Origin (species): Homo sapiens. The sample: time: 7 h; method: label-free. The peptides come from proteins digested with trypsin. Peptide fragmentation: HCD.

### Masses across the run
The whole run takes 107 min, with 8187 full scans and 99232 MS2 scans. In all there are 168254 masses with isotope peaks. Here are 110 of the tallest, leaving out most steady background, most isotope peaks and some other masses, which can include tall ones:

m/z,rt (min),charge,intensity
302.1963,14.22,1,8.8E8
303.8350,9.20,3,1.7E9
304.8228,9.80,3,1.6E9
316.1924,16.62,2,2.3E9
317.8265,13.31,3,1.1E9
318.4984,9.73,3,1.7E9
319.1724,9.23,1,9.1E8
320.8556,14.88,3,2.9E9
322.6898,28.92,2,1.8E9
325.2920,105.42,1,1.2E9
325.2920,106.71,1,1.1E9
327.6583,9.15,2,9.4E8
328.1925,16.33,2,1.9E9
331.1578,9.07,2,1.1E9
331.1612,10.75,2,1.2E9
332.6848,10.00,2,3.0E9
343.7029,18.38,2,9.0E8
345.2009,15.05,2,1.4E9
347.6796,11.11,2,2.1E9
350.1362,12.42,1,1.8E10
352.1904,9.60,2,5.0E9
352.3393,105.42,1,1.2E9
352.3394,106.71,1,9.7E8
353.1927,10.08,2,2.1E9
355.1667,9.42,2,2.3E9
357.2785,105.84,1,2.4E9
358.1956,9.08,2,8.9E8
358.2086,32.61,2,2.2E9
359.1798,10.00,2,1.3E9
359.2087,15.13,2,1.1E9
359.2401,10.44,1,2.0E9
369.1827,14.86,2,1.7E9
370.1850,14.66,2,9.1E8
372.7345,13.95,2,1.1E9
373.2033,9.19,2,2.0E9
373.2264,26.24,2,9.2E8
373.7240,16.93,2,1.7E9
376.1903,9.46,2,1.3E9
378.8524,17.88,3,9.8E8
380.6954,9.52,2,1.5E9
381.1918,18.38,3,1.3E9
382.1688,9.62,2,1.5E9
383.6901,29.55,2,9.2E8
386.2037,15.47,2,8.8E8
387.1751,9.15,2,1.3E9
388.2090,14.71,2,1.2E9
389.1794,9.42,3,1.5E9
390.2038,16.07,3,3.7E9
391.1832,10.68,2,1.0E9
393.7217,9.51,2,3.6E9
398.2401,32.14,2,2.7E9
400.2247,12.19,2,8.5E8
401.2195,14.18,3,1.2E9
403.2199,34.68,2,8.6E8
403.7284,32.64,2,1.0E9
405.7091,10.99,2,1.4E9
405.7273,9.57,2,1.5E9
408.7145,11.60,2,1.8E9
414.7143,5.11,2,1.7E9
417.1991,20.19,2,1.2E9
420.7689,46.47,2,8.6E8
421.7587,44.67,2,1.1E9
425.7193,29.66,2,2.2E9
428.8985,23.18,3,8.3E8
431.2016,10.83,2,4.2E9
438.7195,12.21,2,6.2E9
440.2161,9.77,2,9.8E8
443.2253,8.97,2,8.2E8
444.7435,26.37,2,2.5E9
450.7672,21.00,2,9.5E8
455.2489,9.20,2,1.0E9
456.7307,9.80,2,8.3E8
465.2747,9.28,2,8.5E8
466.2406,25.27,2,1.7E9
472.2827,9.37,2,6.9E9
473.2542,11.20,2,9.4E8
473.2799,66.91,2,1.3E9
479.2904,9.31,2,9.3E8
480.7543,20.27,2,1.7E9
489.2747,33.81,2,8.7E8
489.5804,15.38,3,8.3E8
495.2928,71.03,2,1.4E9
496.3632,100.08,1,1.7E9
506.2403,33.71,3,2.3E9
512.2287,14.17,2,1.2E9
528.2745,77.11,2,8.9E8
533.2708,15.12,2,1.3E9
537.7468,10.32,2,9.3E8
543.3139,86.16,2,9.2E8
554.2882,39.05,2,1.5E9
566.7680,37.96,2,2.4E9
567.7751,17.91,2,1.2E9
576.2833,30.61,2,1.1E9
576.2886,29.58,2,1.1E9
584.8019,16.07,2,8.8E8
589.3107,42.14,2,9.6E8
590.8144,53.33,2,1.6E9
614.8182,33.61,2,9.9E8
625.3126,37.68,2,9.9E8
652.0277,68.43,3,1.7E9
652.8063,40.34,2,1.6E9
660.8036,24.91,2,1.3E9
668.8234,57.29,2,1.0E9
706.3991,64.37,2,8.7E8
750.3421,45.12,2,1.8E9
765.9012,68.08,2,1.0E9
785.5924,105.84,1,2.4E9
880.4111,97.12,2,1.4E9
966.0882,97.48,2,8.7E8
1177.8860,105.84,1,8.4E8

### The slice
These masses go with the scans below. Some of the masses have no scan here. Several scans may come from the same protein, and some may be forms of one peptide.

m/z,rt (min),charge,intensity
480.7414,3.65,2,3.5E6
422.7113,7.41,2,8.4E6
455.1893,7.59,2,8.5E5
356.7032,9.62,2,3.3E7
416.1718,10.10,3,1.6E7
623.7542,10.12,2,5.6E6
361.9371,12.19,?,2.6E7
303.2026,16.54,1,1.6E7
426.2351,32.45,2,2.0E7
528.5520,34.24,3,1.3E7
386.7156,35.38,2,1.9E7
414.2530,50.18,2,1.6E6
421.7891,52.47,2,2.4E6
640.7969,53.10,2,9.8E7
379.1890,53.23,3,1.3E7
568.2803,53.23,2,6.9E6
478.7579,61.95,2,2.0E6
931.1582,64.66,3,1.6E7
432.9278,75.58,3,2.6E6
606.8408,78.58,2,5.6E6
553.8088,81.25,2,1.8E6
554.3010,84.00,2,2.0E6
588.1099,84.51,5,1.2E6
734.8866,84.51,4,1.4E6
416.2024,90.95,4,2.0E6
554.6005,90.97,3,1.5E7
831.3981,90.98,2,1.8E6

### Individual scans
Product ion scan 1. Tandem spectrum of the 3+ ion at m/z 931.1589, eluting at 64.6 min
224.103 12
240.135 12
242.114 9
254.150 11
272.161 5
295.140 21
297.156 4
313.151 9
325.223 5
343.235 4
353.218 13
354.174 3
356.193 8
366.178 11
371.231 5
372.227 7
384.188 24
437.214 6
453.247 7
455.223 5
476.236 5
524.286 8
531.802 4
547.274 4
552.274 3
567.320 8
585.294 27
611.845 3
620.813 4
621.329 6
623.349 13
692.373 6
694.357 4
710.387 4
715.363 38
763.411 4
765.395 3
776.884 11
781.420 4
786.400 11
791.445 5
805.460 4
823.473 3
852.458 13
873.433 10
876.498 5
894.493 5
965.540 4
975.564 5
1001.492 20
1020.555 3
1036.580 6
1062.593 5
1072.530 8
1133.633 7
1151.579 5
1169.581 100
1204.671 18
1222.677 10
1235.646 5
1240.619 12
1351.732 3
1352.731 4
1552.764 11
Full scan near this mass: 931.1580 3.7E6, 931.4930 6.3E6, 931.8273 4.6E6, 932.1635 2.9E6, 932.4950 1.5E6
Candidates:
1. NVPPNIQKMKHEIGEFPVFFFGSK isolated at M+1 45%
2. other 55%
From: Histone-lysine N-methyltransferase NSD2 (NSD2, O96028), if the peptide is right
What each peak is: 585.29 is y5, 1240.62 is y21^2, 567.32 is b10-17^2, 1133.63 is b10-17, 763.41 is b7

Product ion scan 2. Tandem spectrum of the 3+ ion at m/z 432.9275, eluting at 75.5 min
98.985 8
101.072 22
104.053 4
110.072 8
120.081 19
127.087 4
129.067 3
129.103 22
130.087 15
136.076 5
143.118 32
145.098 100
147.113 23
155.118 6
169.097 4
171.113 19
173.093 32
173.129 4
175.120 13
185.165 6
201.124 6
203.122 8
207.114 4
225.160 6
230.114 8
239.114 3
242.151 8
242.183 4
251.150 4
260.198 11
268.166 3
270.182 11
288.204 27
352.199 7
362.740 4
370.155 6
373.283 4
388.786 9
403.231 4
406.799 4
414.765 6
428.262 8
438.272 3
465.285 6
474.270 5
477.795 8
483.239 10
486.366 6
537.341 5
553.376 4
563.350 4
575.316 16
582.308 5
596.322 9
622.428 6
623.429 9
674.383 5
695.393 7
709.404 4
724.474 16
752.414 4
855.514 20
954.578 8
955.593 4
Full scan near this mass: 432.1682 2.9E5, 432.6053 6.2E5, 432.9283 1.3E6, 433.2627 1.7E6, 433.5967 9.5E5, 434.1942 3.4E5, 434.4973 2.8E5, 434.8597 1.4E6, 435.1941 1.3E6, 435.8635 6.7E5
Candidates:
1. TAGLVMTHLILK 99%
From: Condensin complex subunit 1 (NCAPD2, Q15021)
What each peak is: 145.10 is a2, 173.09 is b2, 143.12 is int(GL-28), 147.11 is y1, 101.07 is int(AG-28), 129.10 is y1-18, 855.51 is y7, 171.11 is int(GL), 724.47 is y6, 130.09 is y1-17, 270.18 is int(GLV), 260.20 is y2, 483.24 is int(MTHL), 623.43 is y5, 477.80 is y8^2, 242.15 is int(AGL), 110.07 is immonium H, 954.58 is y8, 428.26 is y7^2, 230.11 is b3, 352.20 is int(THL), 465.29 is int(THLI), 486.37 is y4, 370.16 is int(MTH), 373.28 is y3, 104.05 is immonium M, 251.15 is int(HL), 362.74 is y6^2, 129.07 is int(AG), 239.11 is int(TH)

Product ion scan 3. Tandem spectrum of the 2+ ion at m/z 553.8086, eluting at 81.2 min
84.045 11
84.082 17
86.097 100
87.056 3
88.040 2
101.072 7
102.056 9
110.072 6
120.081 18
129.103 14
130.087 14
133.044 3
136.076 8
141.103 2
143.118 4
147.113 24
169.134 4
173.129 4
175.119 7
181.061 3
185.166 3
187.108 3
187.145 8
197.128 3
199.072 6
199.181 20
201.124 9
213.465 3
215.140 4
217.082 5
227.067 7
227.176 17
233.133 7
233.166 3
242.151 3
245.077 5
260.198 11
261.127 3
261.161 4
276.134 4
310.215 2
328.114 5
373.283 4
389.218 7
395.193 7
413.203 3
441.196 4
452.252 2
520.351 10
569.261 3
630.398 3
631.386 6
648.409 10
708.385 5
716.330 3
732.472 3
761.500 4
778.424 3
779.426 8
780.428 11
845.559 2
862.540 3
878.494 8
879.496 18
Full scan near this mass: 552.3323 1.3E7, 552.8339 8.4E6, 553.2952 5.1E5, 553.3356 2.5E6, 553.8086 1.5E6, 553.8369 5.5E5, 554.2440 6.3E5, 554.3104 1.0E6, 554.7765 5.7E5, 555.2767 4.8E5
Candidates:
1. EDTLQFLIK 99%
From: Condensin complex subunit 1 (NCAPD2, Q15021)
What each peak is: 86.10 is immonium L/I, 147.11 is y1, 199.18 is int(LI-28), 120.08 is immonium F, 84.08 is immonium K-17, 227.18 is int(LI), 130.09 is y1-17, 129.10 is y1-18, 84.05 is immonium E-18, 260.20 is y2, 648.41 is y5, 520.35 is y4, 102.06 is a1, 187.15 is int(TL-28), 389.22 is int(LQF), 227.07 is b2-18, 101.07 is immonium Q, 631.39 is y5-17, 217.08 is a2, 245.08 is b2, 328.11 is b3-18, 441.20 is b4-18, 261.16 is int(FL), 373.28 is y3, 761.50 is y6, 215.14 is int(TL), 276.13 is int(QF), 197.13 is int(TL-18), 242.15 is int(LQ), 233.17 is int(FL-28), 716.33 is b6-18, 862.54 is y7, 569.26 is b5-18, 88.04 is immonium D

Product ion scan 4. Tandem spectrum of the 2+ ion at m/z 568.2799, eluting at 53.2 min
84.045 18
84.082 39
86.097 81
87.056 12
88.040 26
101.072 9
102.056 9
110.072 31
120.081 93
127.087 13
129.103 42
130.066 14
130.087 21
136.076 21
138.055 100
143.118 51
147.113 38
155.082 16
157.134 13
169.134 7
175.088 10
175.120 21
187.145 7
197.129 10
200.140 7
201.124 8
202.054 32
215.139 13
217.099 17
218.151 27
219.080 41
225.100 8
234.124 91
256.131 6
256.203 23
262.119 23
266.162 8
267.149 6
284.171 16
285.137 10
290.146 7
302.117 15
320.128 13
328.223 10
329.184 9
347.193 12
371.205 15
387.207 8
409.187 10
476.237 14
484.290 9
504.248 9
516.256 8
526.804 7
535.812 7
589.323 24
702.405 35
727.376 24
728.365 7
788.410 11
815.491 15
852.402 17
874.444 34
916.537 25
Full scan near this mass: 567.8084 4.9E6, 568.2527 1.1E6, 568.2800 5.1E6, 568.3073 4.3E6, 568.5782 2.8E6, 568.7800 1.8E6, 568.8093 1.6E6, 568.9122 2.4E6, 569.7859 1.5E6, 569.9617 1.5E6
Candidates:
1. NFFNELSHK 99%
From: Condensin complex subunit 1 (NCAPD2, Q15021)
What each peak is: 120.08 is immonium F, 234.12 is a2, 86.10 is immonium L/I, 129.10 is y1-18, 84.08 is immonium K-17, 147.11 is y1, 874.44 is y7, 110.07 is immonium H, 727.38 is y6, 262.12 is b2, 130.09 is y1-17, 84.05 is immonium E-18, 284.17 is y2, 371.21 is y3, 87.06 is a1, 409.19 is b3, 102.06 is immonium E, 484.29 is y4, 504.25 is int(FNEL), 266.16 is y2-18, 267.15 is y2-17
Likely interfering peptide: AM[Oxidation]TILLEEAK, charge 2, m/z 567.81; its peaks: 218.15 is y2, 219.08 is b2, 320.13 is b3, 347.19 is y3, 476.24 is y4, 589.32 is y5, 702.41 is y6, 815.49 is y7, 916.54 is y8

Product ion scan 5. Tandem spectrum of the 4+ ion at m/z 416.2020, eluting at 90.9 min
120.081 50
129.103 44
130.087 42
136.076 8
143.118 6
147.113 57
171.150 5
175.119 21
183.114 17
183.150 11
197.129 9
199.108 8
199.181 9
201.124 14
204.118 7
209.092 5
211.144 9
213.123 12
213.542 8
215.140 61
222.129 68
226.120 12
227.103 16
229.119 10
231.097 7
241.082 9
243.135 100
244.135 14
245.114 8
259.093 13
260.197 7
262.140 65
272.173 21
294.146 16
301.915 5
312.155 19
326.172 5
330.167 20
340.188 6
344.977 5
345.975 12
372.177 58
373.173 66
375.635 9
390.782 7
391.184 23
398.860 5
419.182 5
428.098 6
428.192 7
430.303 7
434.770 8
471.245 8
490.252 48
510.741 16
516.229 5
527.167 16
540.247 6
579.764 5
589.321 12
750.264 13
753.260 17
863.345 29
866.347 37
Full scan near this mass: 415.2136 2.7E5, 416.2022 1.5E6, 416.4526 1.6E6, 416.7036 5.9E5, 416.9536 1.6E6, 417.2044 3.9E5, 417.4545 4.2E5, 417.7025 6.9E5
Candidates:
1. IEEVPELPLVVEDK and an iron(III) ion in place of three protons (+52.911 Da), position not fixed by the fragments 90%
From: Large ribosomal subunit protein uL4 (RPL4, P36578)
What each peak is: 243.14 is b2, 373.17 is y3-18, 262.14 is y2, 215.14 is a2, 372.18 is b3, 147.11 is y1, 490.25 is y4, 129.10 is y1-18, 130.09 is y1-17, 863.35 is b7, 391.18 is y3, 201.12 is int(EV-28), 259.09 is int(EE), 589.32 is y5, 183.15 is int(LP-28), 229.12 is int(EV), 211.14 is int(LP), 197.13 is int(VP), 241.08 is int(EE-18), 245.11 is y2-17, 471.25 is b4, 231.10 is int(EE-28), 326.17 is int(EVP)

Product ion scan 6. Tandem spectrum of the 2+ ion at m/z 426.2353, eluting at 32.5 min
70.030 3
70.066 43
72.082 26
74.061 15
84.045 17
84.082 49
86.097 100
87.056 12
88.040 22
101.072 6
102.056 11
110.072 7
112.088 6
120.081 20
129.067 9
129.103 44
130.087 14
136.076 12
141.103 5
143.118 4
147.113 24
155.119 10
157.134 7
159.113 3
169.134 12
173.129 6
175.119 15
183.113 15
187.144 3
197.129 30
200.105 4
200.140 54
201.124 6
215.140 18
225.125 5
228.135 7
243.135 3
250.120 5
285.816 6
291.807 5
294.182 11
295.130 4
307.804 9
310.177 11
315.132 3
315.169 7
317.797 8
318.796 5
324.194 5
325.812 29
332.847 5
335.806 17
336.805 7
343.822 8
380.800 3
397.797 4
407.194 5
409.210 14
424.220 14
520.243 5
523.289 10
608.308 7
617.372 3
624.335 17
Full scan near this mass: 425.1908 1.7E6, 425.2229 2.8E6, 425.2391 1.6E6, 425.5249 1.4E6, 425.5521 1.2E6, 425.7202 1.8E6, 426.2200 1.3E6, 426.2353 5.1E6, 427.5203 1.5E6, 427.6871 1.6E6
Candidates:
1. NLTVNYK 85%
2. other 15%
From: Sulfide:quinone oxidoreductase, mitochondrial (SQOR, Q9Y6N5)
What each peak is: 86.10 is immonium L/I, 200.14 is a2, 84.08 is immonium K-17, 129.10 is y1-18, 72.08 is immonium V, 147.11 is y1, 624.34 is y5, 74.06 is immonium T, 130.09 is y1-17, 424.22 is y3, 136.08 is immonium Y, 87.06 is a1, 310.18 is y2, 523.29 is y4, 315.17 is int(TVN), 228.14 is b2, 407.19 is y3-17

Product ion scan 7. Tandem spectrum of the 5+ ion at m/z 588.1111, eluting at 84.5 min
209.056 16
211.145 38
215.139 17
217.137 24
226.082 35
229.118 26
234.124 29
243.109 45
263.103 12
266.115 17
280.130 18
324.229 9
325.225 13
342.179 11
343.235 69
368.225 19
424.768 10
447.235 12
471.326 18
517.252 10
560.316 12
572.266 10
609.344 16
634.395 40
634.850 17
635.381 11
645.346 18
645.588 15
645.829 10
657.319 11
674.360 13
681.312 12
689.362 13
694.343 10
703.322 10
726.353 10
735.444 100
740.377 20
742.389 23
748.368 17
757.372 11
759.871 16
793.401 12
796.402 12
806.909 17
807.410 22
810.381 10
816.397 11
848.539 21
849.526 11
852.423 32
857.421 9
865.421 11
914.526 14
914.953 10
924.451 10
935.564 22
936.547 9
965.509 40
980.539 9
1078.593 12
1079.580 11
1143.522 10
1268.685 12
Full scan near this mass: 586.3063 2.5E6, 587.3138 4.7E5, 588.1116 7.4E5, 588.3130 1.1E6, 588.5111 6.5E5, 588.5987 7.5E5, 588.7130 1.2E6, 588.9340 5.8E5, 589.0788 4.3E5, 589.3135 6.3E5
Candidates:
1. NQVEIKPEM[Oxidation]IGHYLGEFSITYKPVK 90%
From: Small ribosomal subunit protein uS19 (RPS15, P62841)
What each peak is: 735.44 is y6, 343.24 is y3, 243.11 is b2, 634.40 is y5, 226.08 is b2-17, 742.39 is y19^3, 935.56 is y8, 848.54 is y7, 368.23 is y6^2, 471.33 is y4, 634.85 is y11^2, 325.23 is y3-18, 1268.69 is y11, 342.18 is b3, 424.77 is y7^2

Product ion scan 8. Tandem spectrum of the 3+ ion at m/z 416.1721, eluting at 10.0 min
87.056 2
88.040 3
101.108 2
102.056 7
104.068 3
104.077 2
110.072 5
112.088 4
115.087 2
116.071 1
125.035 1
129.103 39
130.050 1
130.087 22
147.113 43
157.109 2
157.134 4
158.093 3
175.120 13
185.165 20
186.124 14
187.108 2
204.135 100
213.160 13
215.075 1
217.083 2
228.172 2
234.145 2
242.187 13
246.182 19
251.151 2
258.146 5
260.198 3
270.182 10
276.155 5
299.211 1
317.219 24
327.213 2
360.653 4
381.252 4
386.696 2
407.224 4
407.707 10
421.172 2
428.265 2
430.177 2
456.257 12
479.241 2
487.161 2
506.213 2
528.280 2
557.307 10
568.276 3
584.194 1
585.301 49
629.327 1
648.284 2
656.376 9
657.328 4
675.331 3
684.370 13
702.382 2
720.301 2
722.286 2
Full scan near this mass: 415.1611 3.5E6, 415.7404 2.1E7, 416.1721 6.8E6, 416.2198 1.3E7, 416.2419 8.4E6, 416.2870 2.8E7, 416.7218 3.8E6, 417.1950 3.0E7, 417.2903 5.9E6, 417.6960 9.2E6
Candidates:
1. NC[Carbamidomethyl]IHTDDDEK 99%
From: Sulfide:quinone oxidoreductase, mitochondrial (SQOR, Q9Y6N5)
What each peak is: 147.11 is y1, 129.10 is y1-18, 130.09 is y1-17, 102.06 is immonium E, 258.15 is y2-18, 110.07 is immonium H, 276.16 is y2, 88.04 is immonium D, 87.06 is a1, 430.18 is y7^2, 101.11 is immonium K, 506.21 is y4, 421.17 is y7-18^2, 722.29 is y6

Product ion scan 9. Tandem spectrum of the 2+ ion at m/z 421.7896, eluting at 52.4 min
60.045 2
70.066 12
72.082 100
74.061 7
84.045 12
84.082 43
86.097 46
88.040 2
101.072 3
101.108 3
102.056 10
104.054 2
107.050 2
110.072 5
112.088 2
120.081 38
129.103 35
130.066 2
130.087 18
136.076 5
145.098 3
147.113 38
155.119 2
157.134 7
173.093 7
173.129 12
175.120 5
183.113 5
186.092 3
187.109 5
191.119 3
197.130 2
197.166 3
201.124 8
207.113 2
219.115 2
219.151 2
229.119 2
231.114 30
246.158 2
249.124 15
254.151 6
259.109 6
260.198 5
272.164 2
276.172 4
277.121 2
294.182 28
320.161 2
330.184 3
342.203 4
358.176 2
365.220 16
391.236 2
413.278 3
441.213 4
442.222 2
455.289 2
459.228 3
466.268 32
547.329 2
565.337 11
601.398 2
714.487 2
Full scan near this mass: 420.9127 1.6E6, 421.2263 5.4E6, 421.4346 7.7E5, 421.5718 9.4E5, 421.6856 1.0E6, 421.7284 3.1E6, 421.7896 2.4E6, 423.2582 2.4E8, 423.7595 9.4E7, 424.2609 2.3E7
Candidates:
1. LDLLKLK 45%
2. DLIKILK 15%
3. other 40%
What each peak is, assuming the first: 86.10 is immonium L/I, 84.08 is immonium K-17, 147.11 is y1, 129.10 is y1-18, 130.09 is y1-17, 201.12 is a2, 260.20 is y2, 342.20 is b3, 101.11 is immonium K, 413.28 is p-17^2, 229.12 is b2, 88.04 is immonium D, 455.29 is b4

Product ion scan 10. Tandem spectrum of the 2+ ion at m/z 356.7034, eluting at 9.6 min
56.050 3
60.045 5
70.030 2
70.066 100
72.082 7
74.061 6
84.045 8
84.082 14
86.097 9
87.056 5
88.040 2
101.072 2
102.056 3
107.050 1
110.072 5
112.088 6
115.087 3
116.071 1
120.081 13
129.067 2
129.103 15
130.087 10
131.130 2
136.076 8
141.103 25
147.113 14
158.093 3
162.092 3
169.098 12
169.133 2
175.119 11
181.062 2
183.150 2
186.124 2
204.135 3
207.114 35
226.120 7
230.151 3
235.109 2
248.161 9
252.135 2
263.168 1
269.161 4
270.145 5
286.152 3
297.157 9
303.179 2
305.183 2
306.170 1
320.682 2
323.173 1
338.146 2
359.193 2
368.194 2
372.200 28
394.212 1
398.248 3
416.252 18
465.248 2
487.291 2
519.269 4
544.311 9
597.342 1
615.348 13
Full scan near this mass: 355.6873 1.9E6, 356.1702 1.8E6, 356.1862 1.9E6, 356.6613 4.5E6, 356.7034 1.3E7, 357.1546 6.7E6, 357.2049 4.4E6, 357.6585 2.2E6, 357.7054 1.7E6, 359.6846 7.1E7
Candidates:
1. PAGAPATK 90%
2. QAPAPTK 5%
What each peak is, assuming the first: 70.07 is immonium P, 141.10 is a2, 416.25 is y4, 129.10 is y1-18, 147.11 is y1, 84.08 is immonium K-17, 615.35 is y7, 169.10 is b2, 130.09 is y1-17, 544.31 is y6, 248.16 is y2, 297.16 is b4, 226.12 is b3, 74.06 is immonium T, 270.15 is int(PAT), 269.16 is a4, 230.15 is y2-18, 465.25 is b6, 252.14 is int(PAT-18), 101.07 is int(AG-28), 129.07 is int(AG), 487.29 is y5, 597.34 is y7-18, 394.21 is b5

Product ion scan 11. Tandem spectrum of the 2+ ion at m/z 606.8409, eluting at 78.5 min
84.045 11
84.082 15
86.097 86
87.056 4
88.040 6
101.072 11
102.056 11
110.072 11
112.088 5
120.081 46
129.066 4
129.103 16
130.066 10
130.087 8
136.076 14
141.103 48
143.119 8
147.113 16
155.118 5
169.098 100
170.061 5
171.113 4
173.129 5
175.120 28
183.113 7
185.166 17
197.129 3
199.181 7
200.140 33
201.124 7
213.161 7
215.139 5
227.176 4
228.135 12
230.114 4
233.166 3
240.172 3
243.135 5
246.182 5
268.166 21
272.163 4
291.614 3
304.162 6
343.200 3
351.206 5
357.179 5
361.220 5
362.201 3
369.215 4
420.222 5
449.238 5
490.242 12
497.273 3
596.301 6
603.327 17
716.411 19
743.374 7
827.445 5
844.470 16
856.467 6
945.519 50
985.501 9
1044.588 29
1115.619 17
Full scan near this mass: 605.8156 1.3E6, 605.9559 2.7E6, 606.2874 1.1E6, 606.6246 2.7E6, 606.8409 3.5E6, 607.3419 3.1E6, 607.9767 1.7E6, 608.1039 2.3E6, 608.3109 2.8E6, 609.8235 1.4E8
Candidates:
1. PAVTQLLWER 99%
From: Condensin complex subunit 1 (NCAPD2, Q15021)
What each peak is: 169.10 is b2, 86.10 is immonium L/I, 945.52 is y7, 141.10 is a2, 1044.59 is y8, 175.12 is y1, 268.17 is b3, 716.41 is y5, 603.33 is y4, 1115.62 is y9, 844.47 is y6, 490.24 is y3, 84.05 is immonium E-18, 102.06 is immonium E, 101.07 is immonium Q, 143.12 is int(AV-28), 201.12 is int(VT), 183.11 is int(VT-18), 199.18 is int(LL-28), 304.16 is y2, 351.21 is b4-18, 173.13 is int(VT-28), 827.45 is y6-17, 112.09 is immonium R-17, 230.11 is int(TQ), 171.11 is int(AV), 369.22 is b4, 272.16 is int(AVT), 227.18 is int(LL), 497.27 is b5, 240.17 is a3, 343.20 is int(TQL)

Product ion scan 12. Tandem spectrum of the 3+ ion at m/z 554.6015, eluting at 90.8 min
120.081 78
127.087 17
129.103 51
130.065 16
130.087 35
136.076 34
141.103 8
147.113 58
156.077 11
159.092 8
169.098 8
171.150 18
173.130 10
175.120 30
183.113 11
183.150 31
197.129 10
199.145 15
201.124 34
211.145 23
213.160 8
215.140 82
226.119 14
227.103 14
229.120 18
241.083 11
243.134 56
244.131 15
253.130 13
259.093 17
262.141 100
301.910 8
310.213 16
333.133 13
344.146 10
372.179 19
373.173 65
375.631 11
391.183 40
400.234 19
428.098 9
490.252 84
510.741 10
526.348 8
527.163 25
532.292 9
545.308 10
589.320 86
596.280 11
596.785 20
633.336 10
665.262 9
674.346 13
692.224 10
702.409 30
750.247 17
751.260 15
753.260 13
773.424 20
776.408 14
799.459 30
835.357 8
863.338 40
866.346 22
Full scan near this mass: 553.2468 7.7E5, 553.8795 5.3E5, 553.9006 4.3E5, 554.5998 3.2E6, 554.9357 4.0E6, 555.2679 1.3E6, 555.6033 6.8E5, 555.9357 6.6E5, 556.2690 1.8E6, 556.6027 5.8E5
Same neutral mass as scan 5, at another charge and at about the same time. Recurring here: that scan's b2, b3, b7, y1, y2, y3, y4 and y5.
Candidates:
1. IEEVPELPLVVEDK + an iron(III) ion in place of three protons (+52.911 Da) (site open) 90%
From: Large ribosomal subunit protein uL4 (RPL4, P36578)
What each peak is: 262.14 is y2, 589.32 is y5, 490.25 is y4, 215.14 is a2, 373.17 is y3-18, 147.11 is y1, 243.13 is b2, 129.10 is y1-18, 863.34 is b7, 391.18 is y3, 130.09 is y1-17, 201.12 is int(EV-28), 183.15 is int(LP-28), 702.41 is y6, 799.46 is y7, 211.15 is int(LP), 372.18 is b3, 400.23 is y7^2, 229.12 is int(EV), 171.15 is int(VV-28), 750.25 is b6, 259.09 is int(EE), 310.21 is int(PLV), 199.15 is int(VV), 244.13 is y2-18, 241.08 is int(EE-18), 596.28 is y10^2, 344.15 is int(VED), 197.13 is int(VP), 213.16 is int(LV)

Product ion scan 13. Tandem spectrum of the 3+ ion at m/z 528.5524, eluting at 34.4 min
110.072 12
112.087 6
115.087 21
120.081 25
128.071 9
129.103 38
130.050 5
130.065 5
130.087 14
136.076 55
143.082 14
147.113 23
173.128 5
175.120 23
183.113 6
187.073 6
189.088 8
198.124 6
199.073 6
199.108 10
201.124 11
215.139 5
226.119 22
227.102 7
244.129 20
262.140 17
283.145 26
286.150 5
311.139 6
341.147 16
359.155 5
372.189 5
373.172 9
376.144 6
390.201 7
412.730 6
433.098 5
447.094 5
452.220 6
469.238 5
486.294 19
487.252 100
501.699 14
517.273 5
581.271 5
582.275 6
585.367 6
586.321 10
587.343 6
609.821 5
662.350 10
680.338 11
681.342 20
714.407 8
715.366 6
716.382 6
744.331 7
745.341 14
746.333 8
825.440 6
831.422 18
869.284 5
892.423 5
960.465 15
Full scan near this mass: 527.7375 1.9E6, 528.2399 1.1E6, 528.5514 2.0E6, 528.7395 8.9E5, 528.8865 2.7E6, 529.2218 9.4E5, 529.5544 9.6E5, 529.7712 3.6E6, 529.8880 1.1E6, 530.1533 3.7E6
Candidates:
1. AALSASEGEEVPQDK with an iron(III) ion in place of three protons (+52.911 Da); the site is not settled 90%
From: Apoptosis-inducing factor 1, mitochondrial (AIFM1, O95831)
What each peak is: 487.25 is y4, 129.10 is y1-18, 147.11 is y1, 115.09 is a2, 244.13 is y4^2, 262.14 is y2, 341.15 is int(PQD), 130.09 is y1-17, 143.08 is b2, 586.32 is y5, 373.17 is y3-17, 390.20 is y3, 715.37 is y6, 869.28 is b9, 372.19 is y3-18, 469.24 is y4-18

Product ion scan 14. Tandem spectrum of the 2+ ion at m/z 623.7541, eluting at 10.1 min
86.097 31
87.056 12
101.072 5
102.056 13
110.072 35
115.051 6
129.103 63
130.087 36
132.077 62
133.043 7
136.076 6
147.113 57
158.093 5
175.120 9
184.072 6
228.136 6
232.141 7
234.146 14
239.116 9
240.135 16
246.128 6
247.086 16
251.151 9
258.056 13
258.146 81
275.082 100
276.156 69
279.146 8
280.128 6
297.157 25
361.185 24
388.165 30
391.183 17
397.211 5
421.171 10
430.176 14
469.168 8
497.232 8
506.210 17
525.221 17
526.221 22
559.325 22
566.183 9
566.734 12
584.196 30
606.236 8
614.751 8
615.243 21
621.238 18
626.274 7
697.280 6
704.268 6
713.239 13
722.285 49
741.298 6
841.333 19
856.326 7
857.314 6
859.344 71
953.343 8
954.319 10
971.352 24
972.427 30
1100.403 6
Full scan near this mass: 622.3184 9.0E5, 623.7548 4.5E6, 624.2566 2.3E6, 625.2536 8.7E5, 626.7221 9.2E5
The same neutral mass as scan 8, in a different charge state and at about the same time. Shared peaks include that scan's y1, y2, y4, y6 and y7^2.
Candidates:
1. NC[Carbamidomethyl]IHTDDDEK 99%
From: Sulfide:quinone oxidoreductase, mitochondrial (SQOR, Q9Y6N5)
What each peak is: 275.08 is b2, 258.15 is y2-18, 859.34 is y7, 276.16 is y2, 129.10 is y1-18, 147.11 is y1, 722.29 is y6, 130.09 is y1-17, 110.07 is immonium H, 86.10 is immonium L/I, 972.43 is y8, 388.17 is b3, 971.35 is b8, 615.24 is p-17^2, 841.33 is y7-18, 621.24 is y5, 391.18 is y3, 525.22 is b4, 506.21 is y4, 247.09 is a2, 430.18 is y7^2, 258.06 is b2-17, 102.06 is immonium E, 566.73 is y9^2, 87.06 is a1, 954.32 is b8-17, 421.17 is y7-18^2, 251.15 is int(IH), 239.12 is int(HT), 469.17 is int(HTDD), 497.23 is a4, 953.34 is b8-18, 614.75 is p-18^2, 626.27 is b5, 856.33 is b7, 133.04 is immonium C(cam), 1100.40 is b9, 704.27 is y6-18, 741.30 is b6

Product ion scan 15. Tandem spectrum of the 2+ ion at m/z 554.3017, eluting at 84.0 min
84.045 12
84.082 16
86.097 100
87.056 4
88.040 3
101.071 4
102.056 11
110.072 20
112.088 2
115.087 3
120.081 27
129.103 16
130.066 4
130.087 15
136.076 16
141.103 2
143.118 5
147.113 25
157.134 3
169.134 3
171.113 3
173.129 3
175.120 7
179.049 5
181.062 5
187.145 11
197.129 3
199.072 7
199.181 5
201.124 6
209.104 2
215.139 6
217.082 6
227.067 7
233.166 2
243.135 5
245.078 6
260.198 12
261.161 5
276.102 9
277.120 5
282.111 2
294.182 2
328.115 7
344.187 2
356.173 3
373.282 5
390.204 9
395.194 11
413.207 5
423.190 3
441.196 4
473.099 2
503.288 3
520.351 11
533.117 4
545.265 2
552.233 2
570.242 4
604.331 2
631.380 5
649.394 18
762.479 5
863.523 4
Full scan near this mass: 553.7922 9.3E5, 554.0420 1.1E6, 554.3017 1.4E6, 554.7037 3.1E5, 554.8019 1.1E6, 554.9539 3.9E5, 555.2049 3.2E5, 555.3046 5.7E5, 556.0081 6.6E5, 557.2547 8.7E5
Relative to scan 3, the neutral mass is about 0.99 Da heavier. Recurring here: that scan's b2, y1, y2, y3 and y4. Shifted by that mass: that scan's y5 to 649.39, y6 to 762.48, y7 to 863.52.
Candidates:
1. EDTLQ[Deamidated]FLIK 99%
From: Condensin complex subunit 1 (NCAPD2, Q15021)
What each peak is: 86.10 is immonium L/I, 120.08 is immonium F, 147.11 is y1, 649.39 is y5, 84.08 is immonium K-17, 129.10 is y1-18, 130.09 is y1-17, 84.05 is immonium E-18, 260.20 is y2, 187.15 is int(TL-28), 102.06 is a1, 520.35 is y4, 390.20 is int(LQ[Deamidated]F), 227.07 is b2-18, 328.12 is b3-18, 217.08 is a2, 215.14 is int(TL), 245.08 is b2, 762.48 is y6, 243.14 is int(LQ[Deamidated]), 373.28 is y3, 277.12 is int(Q[Deamidated]F), 261.16 is int(FL), 441.20 is b4-18, 863.52 is y7, 570.24 is b5-18, 88.04 is immonium D, 197.13 is int(TL-18), 503.29 is int(LQ[Deamidated]FL), 233.17 is int(FL-28)

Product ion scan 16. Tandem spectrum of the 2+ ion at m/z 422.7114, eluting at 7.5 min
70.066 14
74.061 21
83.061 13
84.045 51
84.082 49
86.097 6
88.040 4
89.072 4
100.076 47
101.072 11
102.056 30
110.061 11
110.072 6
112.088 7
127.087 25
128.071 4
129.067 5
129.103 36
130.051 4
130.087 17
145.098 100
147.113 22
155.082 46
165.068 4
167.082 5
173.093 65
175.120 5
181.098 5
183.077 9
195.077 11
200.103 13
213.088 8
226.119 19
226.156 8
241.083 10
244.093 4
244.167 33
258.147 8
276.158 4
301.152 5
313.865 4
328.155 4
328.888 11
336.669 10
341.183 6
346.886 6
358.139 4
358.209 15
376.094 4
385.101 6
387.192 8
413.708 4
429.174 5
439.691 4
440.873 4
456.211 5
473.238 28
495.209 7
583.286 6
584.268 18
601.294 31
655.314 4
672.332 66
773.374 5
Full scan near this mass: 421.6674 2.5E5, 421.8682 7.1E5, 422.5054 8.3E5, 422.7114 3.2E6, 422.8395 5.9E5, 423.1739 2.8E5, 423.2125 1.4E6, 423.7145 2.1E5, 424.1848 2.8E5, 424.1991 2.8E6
Candidates:
1. ATAQDNPK 99%
From: Apoptosis-inducing factor 1, mitochondrial (AIFM1, O95831)
What each peak is: 145.10 is a2, 672.33 is y6, 173.09 is b2, 84.05 is immonium Q-17, 84.08 is immonium K-17, 155.08 is b2-18, 129.10 is y1-18, 244.17 is y2, 601.29 is y5, 473.24 is y4, 147.11 is y1, 74.06 is immonium T, 226.12 is b3-18, 584.27 is y5-17, 130.09 is y1-17, 358.21 is y3, 70.07 is immonium P, 200.10 is int(AQ), 101.07 is immonium Q, 336.67 is y6^2, 226.16 is y2-18, 387.19 is y7^2, 583.29 is y5-18, 341.18 is y3-17, 429.17 is int(AQDN), 301.15 is y5^2, 456.21 is y4-17, 773.37 is y7, 244.09 is int(QD), 413.71 is p-18^2, 655.31 is y6-17, 88.04 is immonium D, 328.16 is y6-17^2, 358.14 is int(QDN)

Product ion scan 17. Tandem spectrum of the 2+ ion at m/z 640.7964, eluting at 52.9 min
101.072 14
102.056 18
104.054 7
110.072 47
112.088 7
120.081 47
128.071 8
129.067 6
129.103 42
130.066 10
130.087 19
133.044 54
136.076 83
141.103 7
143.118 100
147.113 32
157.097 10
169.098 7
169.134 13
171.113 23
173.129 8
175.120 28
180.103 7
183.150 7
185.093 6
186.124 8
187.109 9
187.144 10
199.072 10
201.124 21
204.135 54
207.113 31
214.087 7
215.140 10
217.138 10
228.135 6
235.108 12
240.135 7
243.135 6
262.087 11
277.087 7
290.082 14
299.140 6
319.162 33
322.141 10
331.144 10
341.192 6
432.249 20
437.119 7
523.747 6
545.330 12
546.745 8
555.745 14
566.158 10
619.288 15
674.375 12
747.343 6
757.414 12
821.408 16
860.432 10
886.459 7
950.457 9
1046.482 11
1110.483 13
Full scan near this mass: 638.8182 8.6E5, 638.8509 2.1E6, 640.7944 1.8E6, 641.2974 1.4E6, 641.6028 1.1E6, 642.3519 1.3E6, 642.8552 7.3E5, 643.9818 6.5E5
Candidates:
1. GIC[Carbamidomethyl]EM[Oxidation]ELLDGK 99%
From: Condensin complex subunit 1 (NCAPD2, Q15021)
What each peak is: 143.12 is a2, 133.04 is immonium C(cam), 204.14 is y2, 129.10 is y1-18, 319.16 is y3, 147.11 is y1, 171.11 is b2, 432.25 is y4, 130.09 is y1-17, 102.06 is immonium E, 821.41 is y7, 555.75 is y9^2, 1110.48 is y9, 757.41 is y7-64, 674.38 is y6, 545.33 is y5, 1046.48 is y9-64, 566.16 is int(C[Carbamidomethyl]EM[Oxidation]E), 331.14 is b3, 950.46 is y8, 187.11 is y2-17, 186.12 is y2-18, 546.75 is y9-18^2, 437.12 is int(C[Carbamidomethyl]EM[Oxidation]), 886.46 is y8-64, 104.05 is immonium M, 523.75 is y9-64^2

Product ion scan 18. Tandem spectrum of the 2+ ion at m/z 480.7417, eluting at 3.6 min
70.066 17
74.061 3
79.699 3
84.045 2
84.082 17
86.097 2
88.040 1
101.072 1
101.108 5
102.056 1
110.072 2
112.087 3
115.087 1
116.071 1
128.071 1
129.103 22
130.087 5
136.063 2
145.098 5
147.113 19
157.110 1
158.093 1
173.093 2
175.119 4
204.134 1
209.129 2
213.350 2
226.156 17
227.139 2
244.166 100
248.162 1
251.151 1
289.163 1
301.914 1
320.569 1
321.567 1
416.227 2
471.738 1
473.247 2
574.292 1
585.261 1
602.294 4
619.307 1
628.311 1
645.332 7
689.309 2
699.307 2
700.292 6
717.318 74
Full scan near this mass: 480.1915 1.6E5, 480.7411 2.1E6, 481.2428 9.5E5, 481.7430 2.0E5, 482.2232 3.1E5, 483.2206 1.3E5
Candidates:
1. RTSQEDPK 95%
From: Condensin complex subunit 1 (NCAPD2, Q15021)
What each peak is: 244.17 is y2, 717.32 is b6, 129.10 is y1-18, 147.11 is y1, 84.08 is immonium K-17, 70.07 is immonium P, 226.16 is y2-18, 700.29 is b6-17, 130.09 is y1-17, 101.11 is immonium K, 602.29 is b5, 112.09 is immonium R-17, 74.06 is immonium T, 699.31 is b6-18, 473.25 is b4, 227.14 is y2-17, 84.05 is immonium E-18, 88.04 is immonium D, 101.07 is immonium Q, 102.06 is immonium E, 471.74 is p-18^2, 585.26 is b5-17

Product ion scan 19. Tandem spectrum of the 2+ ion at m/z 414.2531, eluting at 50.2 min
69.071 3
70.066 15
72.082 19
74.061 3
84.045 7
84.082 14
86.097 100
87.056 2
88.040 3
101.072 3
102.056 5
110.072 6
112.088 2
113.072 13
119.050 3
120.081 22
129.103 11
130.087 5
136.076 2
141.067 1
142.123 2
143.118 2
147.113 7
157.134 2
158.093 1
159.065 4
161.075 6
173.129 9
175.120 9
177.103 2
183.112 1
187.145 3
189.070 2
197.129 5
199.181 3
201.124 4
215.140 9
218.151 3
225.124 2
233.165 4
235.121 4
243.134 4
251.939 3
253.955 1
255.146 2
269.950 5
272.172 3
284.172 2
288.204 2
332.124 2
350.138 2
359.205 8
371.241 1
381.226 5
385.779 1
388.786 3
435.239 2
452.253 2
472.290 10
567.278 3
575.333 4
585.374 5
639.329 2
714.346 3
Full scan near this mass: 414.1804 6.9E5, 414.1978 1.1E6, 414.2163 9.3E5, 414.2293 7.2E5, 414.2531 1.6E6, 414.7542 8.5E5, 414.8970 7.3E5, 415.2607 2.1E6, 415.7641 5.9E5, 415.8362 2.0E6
Candidates: none found

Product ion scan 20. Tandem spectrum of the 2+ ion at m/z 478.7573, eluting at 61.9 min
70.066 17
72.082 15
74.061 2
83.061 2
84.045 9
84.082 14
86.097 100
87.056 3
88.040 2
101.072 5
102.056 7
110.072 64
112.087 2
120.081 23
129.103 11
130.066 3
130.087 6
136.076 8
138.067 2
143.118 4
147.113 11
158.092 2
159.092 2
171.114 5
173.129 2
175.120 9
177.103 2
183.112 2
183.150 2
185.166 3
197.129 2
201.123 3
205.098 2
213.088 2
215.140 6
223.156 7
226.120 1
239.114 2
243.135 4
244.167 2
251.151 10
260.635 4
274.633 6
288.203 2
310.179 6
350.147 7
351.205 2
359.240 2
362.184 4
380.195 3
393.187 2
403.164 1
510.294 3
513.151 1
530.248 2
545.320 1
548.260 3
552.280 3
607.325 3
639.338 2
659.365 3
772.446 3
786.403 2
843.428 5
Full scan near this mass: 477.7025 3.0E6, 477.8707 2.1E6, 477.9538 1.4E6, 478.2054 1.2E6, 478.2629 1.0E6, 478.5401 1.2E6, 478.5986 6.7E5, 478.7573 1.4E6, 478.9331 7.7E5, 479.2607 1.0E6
Candidates:
1. LGFESIYK 99%
From: DNA primase large subunit (PRIM2, P49643)
What each peak is: 86.10 is immonium L/I, 120.08 is immonium F, 84.08 is immonium K-17, 129.10 is y1-18, 147.11 is y1, 84.05 is immonium E-18, 136.08 is immonium Y, 102.06 is immonium E, 130.09 is y1-17, 310.18 is y2, 843.43 is y7, 171.11 is b2, 143.12 is a2, 510.29 is y4, 786.40 is y6, 639.34 is y5

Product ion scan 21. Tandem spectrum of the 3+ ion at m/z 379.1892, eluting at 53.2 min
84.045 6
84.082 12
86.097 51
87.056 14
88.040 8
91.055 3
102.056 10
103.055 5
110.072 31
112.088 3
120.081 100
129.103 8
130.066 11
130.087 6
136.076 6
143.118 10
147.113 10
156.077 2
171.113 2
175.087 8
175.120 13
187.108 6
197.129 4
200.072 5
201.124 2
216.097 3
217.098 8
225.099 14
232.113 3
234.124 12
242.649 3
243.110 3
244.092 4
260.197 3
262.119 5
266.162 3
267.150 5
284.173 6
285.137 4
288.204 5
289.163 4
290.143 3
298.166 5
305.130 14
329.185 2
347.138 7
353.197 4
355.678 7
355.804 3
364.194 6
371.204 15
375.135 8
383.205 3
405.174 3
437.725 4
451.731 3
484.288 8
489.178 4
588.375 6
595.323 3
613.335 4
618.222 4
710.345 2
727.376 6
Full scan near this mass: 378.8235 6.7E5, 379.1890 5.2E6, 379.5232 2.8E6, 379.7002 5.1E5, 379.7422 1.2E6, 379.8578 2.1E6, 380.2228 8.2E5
Same neutral mass as scan 4, at another charge and at about the same time. Recurring here: scan 4's b2, y1, y2, y3, y4 and y6.
Candidates:
1. NFFNELSHK 99%
From: Condensin complex subunit 1 (NCAPD2, Q15021)
What each peak is: 120.08 is immonium F, 86.10 is immonium L/I, 110.07 is immonium H, 371.20 is y3, 87.06 is a1, 225.10 is int(SH), 234.12 is a2, 84.08 is immonium K-17, 147.11 is y1, 102.06 is immonium E, 129.10 is y1-18, 484.29 is y4, 355.68 is y6-17^2, 364.19 is y6^2, 130.09 is y1-17, 84.05 is immonium E-18, 284.17 is y2, 727.38 is y6, 262.12 is b2, 298.17 is y5-18^2, 267.15 is y2-17, 244.09 is int(NE), 613.34 is y5, 437.73 is y7^2, 353.20 is y3-18, 266.16 is y2-18, 242.65 is y4^2, 216.10 is int(NE-28), 595.32 is y5-18, 710.35 is y6-17, 201.12 is int(LS)

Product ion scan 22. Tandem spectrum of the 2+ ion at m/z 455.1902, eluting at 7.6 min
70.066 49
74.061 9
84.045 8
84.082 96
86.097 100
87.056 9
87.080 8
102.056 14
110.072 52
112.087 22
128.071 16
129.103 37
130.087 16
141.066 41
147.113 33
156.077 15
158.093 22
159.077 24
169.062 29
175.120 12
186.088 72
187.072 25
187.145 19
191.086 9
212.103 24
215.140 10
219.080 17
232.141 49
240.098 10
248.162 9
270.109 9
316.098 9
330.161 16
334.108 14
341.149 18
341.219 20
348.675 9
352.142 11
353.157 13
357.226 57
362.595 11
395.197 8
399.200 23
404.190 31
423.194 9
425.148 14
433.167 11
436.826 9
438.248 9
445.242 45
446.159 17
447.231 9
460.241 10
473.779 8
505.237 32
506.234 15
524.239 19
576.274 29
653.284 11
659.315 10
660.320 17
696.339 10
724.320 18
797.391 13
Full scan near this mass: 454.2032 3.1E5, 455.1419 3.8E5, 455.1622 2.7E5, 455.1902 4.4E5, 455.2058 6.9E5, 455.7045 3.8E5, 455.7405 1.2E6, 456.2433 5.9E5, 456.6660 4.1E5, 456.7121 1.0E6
Candidates:
1. GEM[Oxidation]ATGN[Deamidated]GR 99%
From: Prefoldin subunit 3 (VBP1, P61758)
What each peak is: 232.14 is y2, 505.24 is y5, 404.19 is y4, 576.27 is y6, 169.06 is b2-18, 187.07 is b2, 159.08 is a2, 158.09 is y1-17, 112.09 is immonium R-17, 341.15 is b4-64, 102.06 is immonium E, 334.11 is b3, 353.16 is y7-18^2, 175.12 is y1, 659.32 is y7-64, 316.10 is b3-18, 74.06 is immonium T, 423.19 is p-64^2, 270.11 is b3-64, 84.05 is immonium E-18

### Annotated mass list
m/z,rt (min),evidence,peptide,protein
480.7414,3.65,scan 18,RTSQEDPK,NCAPD2
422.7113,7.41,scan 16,ATAQDNPK,AIFM1
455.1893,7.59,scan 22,GEM[Oxidation]ATGN[Deamidated]GR,VBP1
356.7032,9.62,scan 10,PAGAPATK,-
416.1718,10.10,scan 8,NC[Carbamidomethyl]IHTDDDEK,SQOR
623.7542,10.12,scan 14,NC[Carbamidomethyl]IHTDDDEK,SQOR
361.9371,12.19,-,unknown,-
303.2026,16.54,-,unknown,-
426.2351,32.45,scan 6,NLTVNYK,SQOR
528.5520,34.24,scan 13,"AALSASEGEEVPQDK and an iron(III) ion in place of three protons (+52.911 Da), position not fixed by the fragments",AIFM1
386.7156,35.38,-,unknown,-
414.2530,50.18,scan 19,unknown,-
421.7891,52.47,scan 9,LDLLKLK (only a guess),-
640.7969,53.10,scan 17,GIC[Carbamidomethyl]EM[Oxidation]ELLDGK,NCAPD2
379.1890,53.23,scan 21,NFFNELSHK,NCAPD2
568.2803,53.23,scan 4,NFFNELSHK,NCAPD2
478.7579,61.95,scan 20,LGFESIYK,PRIM2
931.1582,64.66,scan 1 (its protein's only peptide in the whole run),NVPPNIQKMKHEIGEFPVFFFGSK isolated at M+1 (only a guess),"NSD2, if the peptide is right (rests on one peptide)"
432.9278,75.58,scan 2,TAGLVMTHLILK,NCAPD2
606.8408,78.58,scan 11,PAVTQLLWER,NCAPD2
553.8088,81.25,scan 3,EDTLQFLIK,NCAPD2
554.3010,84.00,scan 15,EDTLQ[Deamidated]FLIK,NCAPD2
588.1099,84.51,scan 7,NQVEIKPEM[Oxidation]IGHYLGEFSITYKPVK,RPS15
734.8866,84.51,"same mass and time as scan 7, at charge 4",NQVEIKPEM[Oxidation]IGHYLGEFSITYKPVK,RPS15
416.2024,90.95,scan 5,"IEEVPELPLVVEDK and an iron(III) ion in place of three protons (+52.911 Da), position not fixed by the fragments",RPL4
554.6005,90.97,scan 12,"IEEVPELPLVVEDK, carrying an iron(III) ion in place of three protons (+52.911 Da) at an undetermined site",RPL4
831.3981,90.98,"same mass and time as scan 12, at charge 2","IEEVPELPLVVEDK plus an iron(III) ion in place of three protons (+52.911 Da), site not determined",RPL4

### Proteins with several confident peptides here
- Scans 2, 3, 4, 11, 15, 17, 18 and 21: 6 peptides of Condensin complex subunit 1 (NCAPD2, Q15021). These scans cover residues 79-87, 750-759, 905-912, 998-1008, 1111-1122 and 1151-1159 of its 1401 residues.
- Scans 6, 8 and 14: 2 peptides of Sulfide:quinone oxidoreductase, mitochondrial (SQOR, Q9Y6N5). These scans cover residues 126-135 and 254-260 of its 450 residues.
- Scans 13 and 16: 2 peptides of Apoptosis-inducing factor 1, mitochondrial (AIFM1, O95831). These scans cover residues 113-127 and 511-518 of its 613 residues.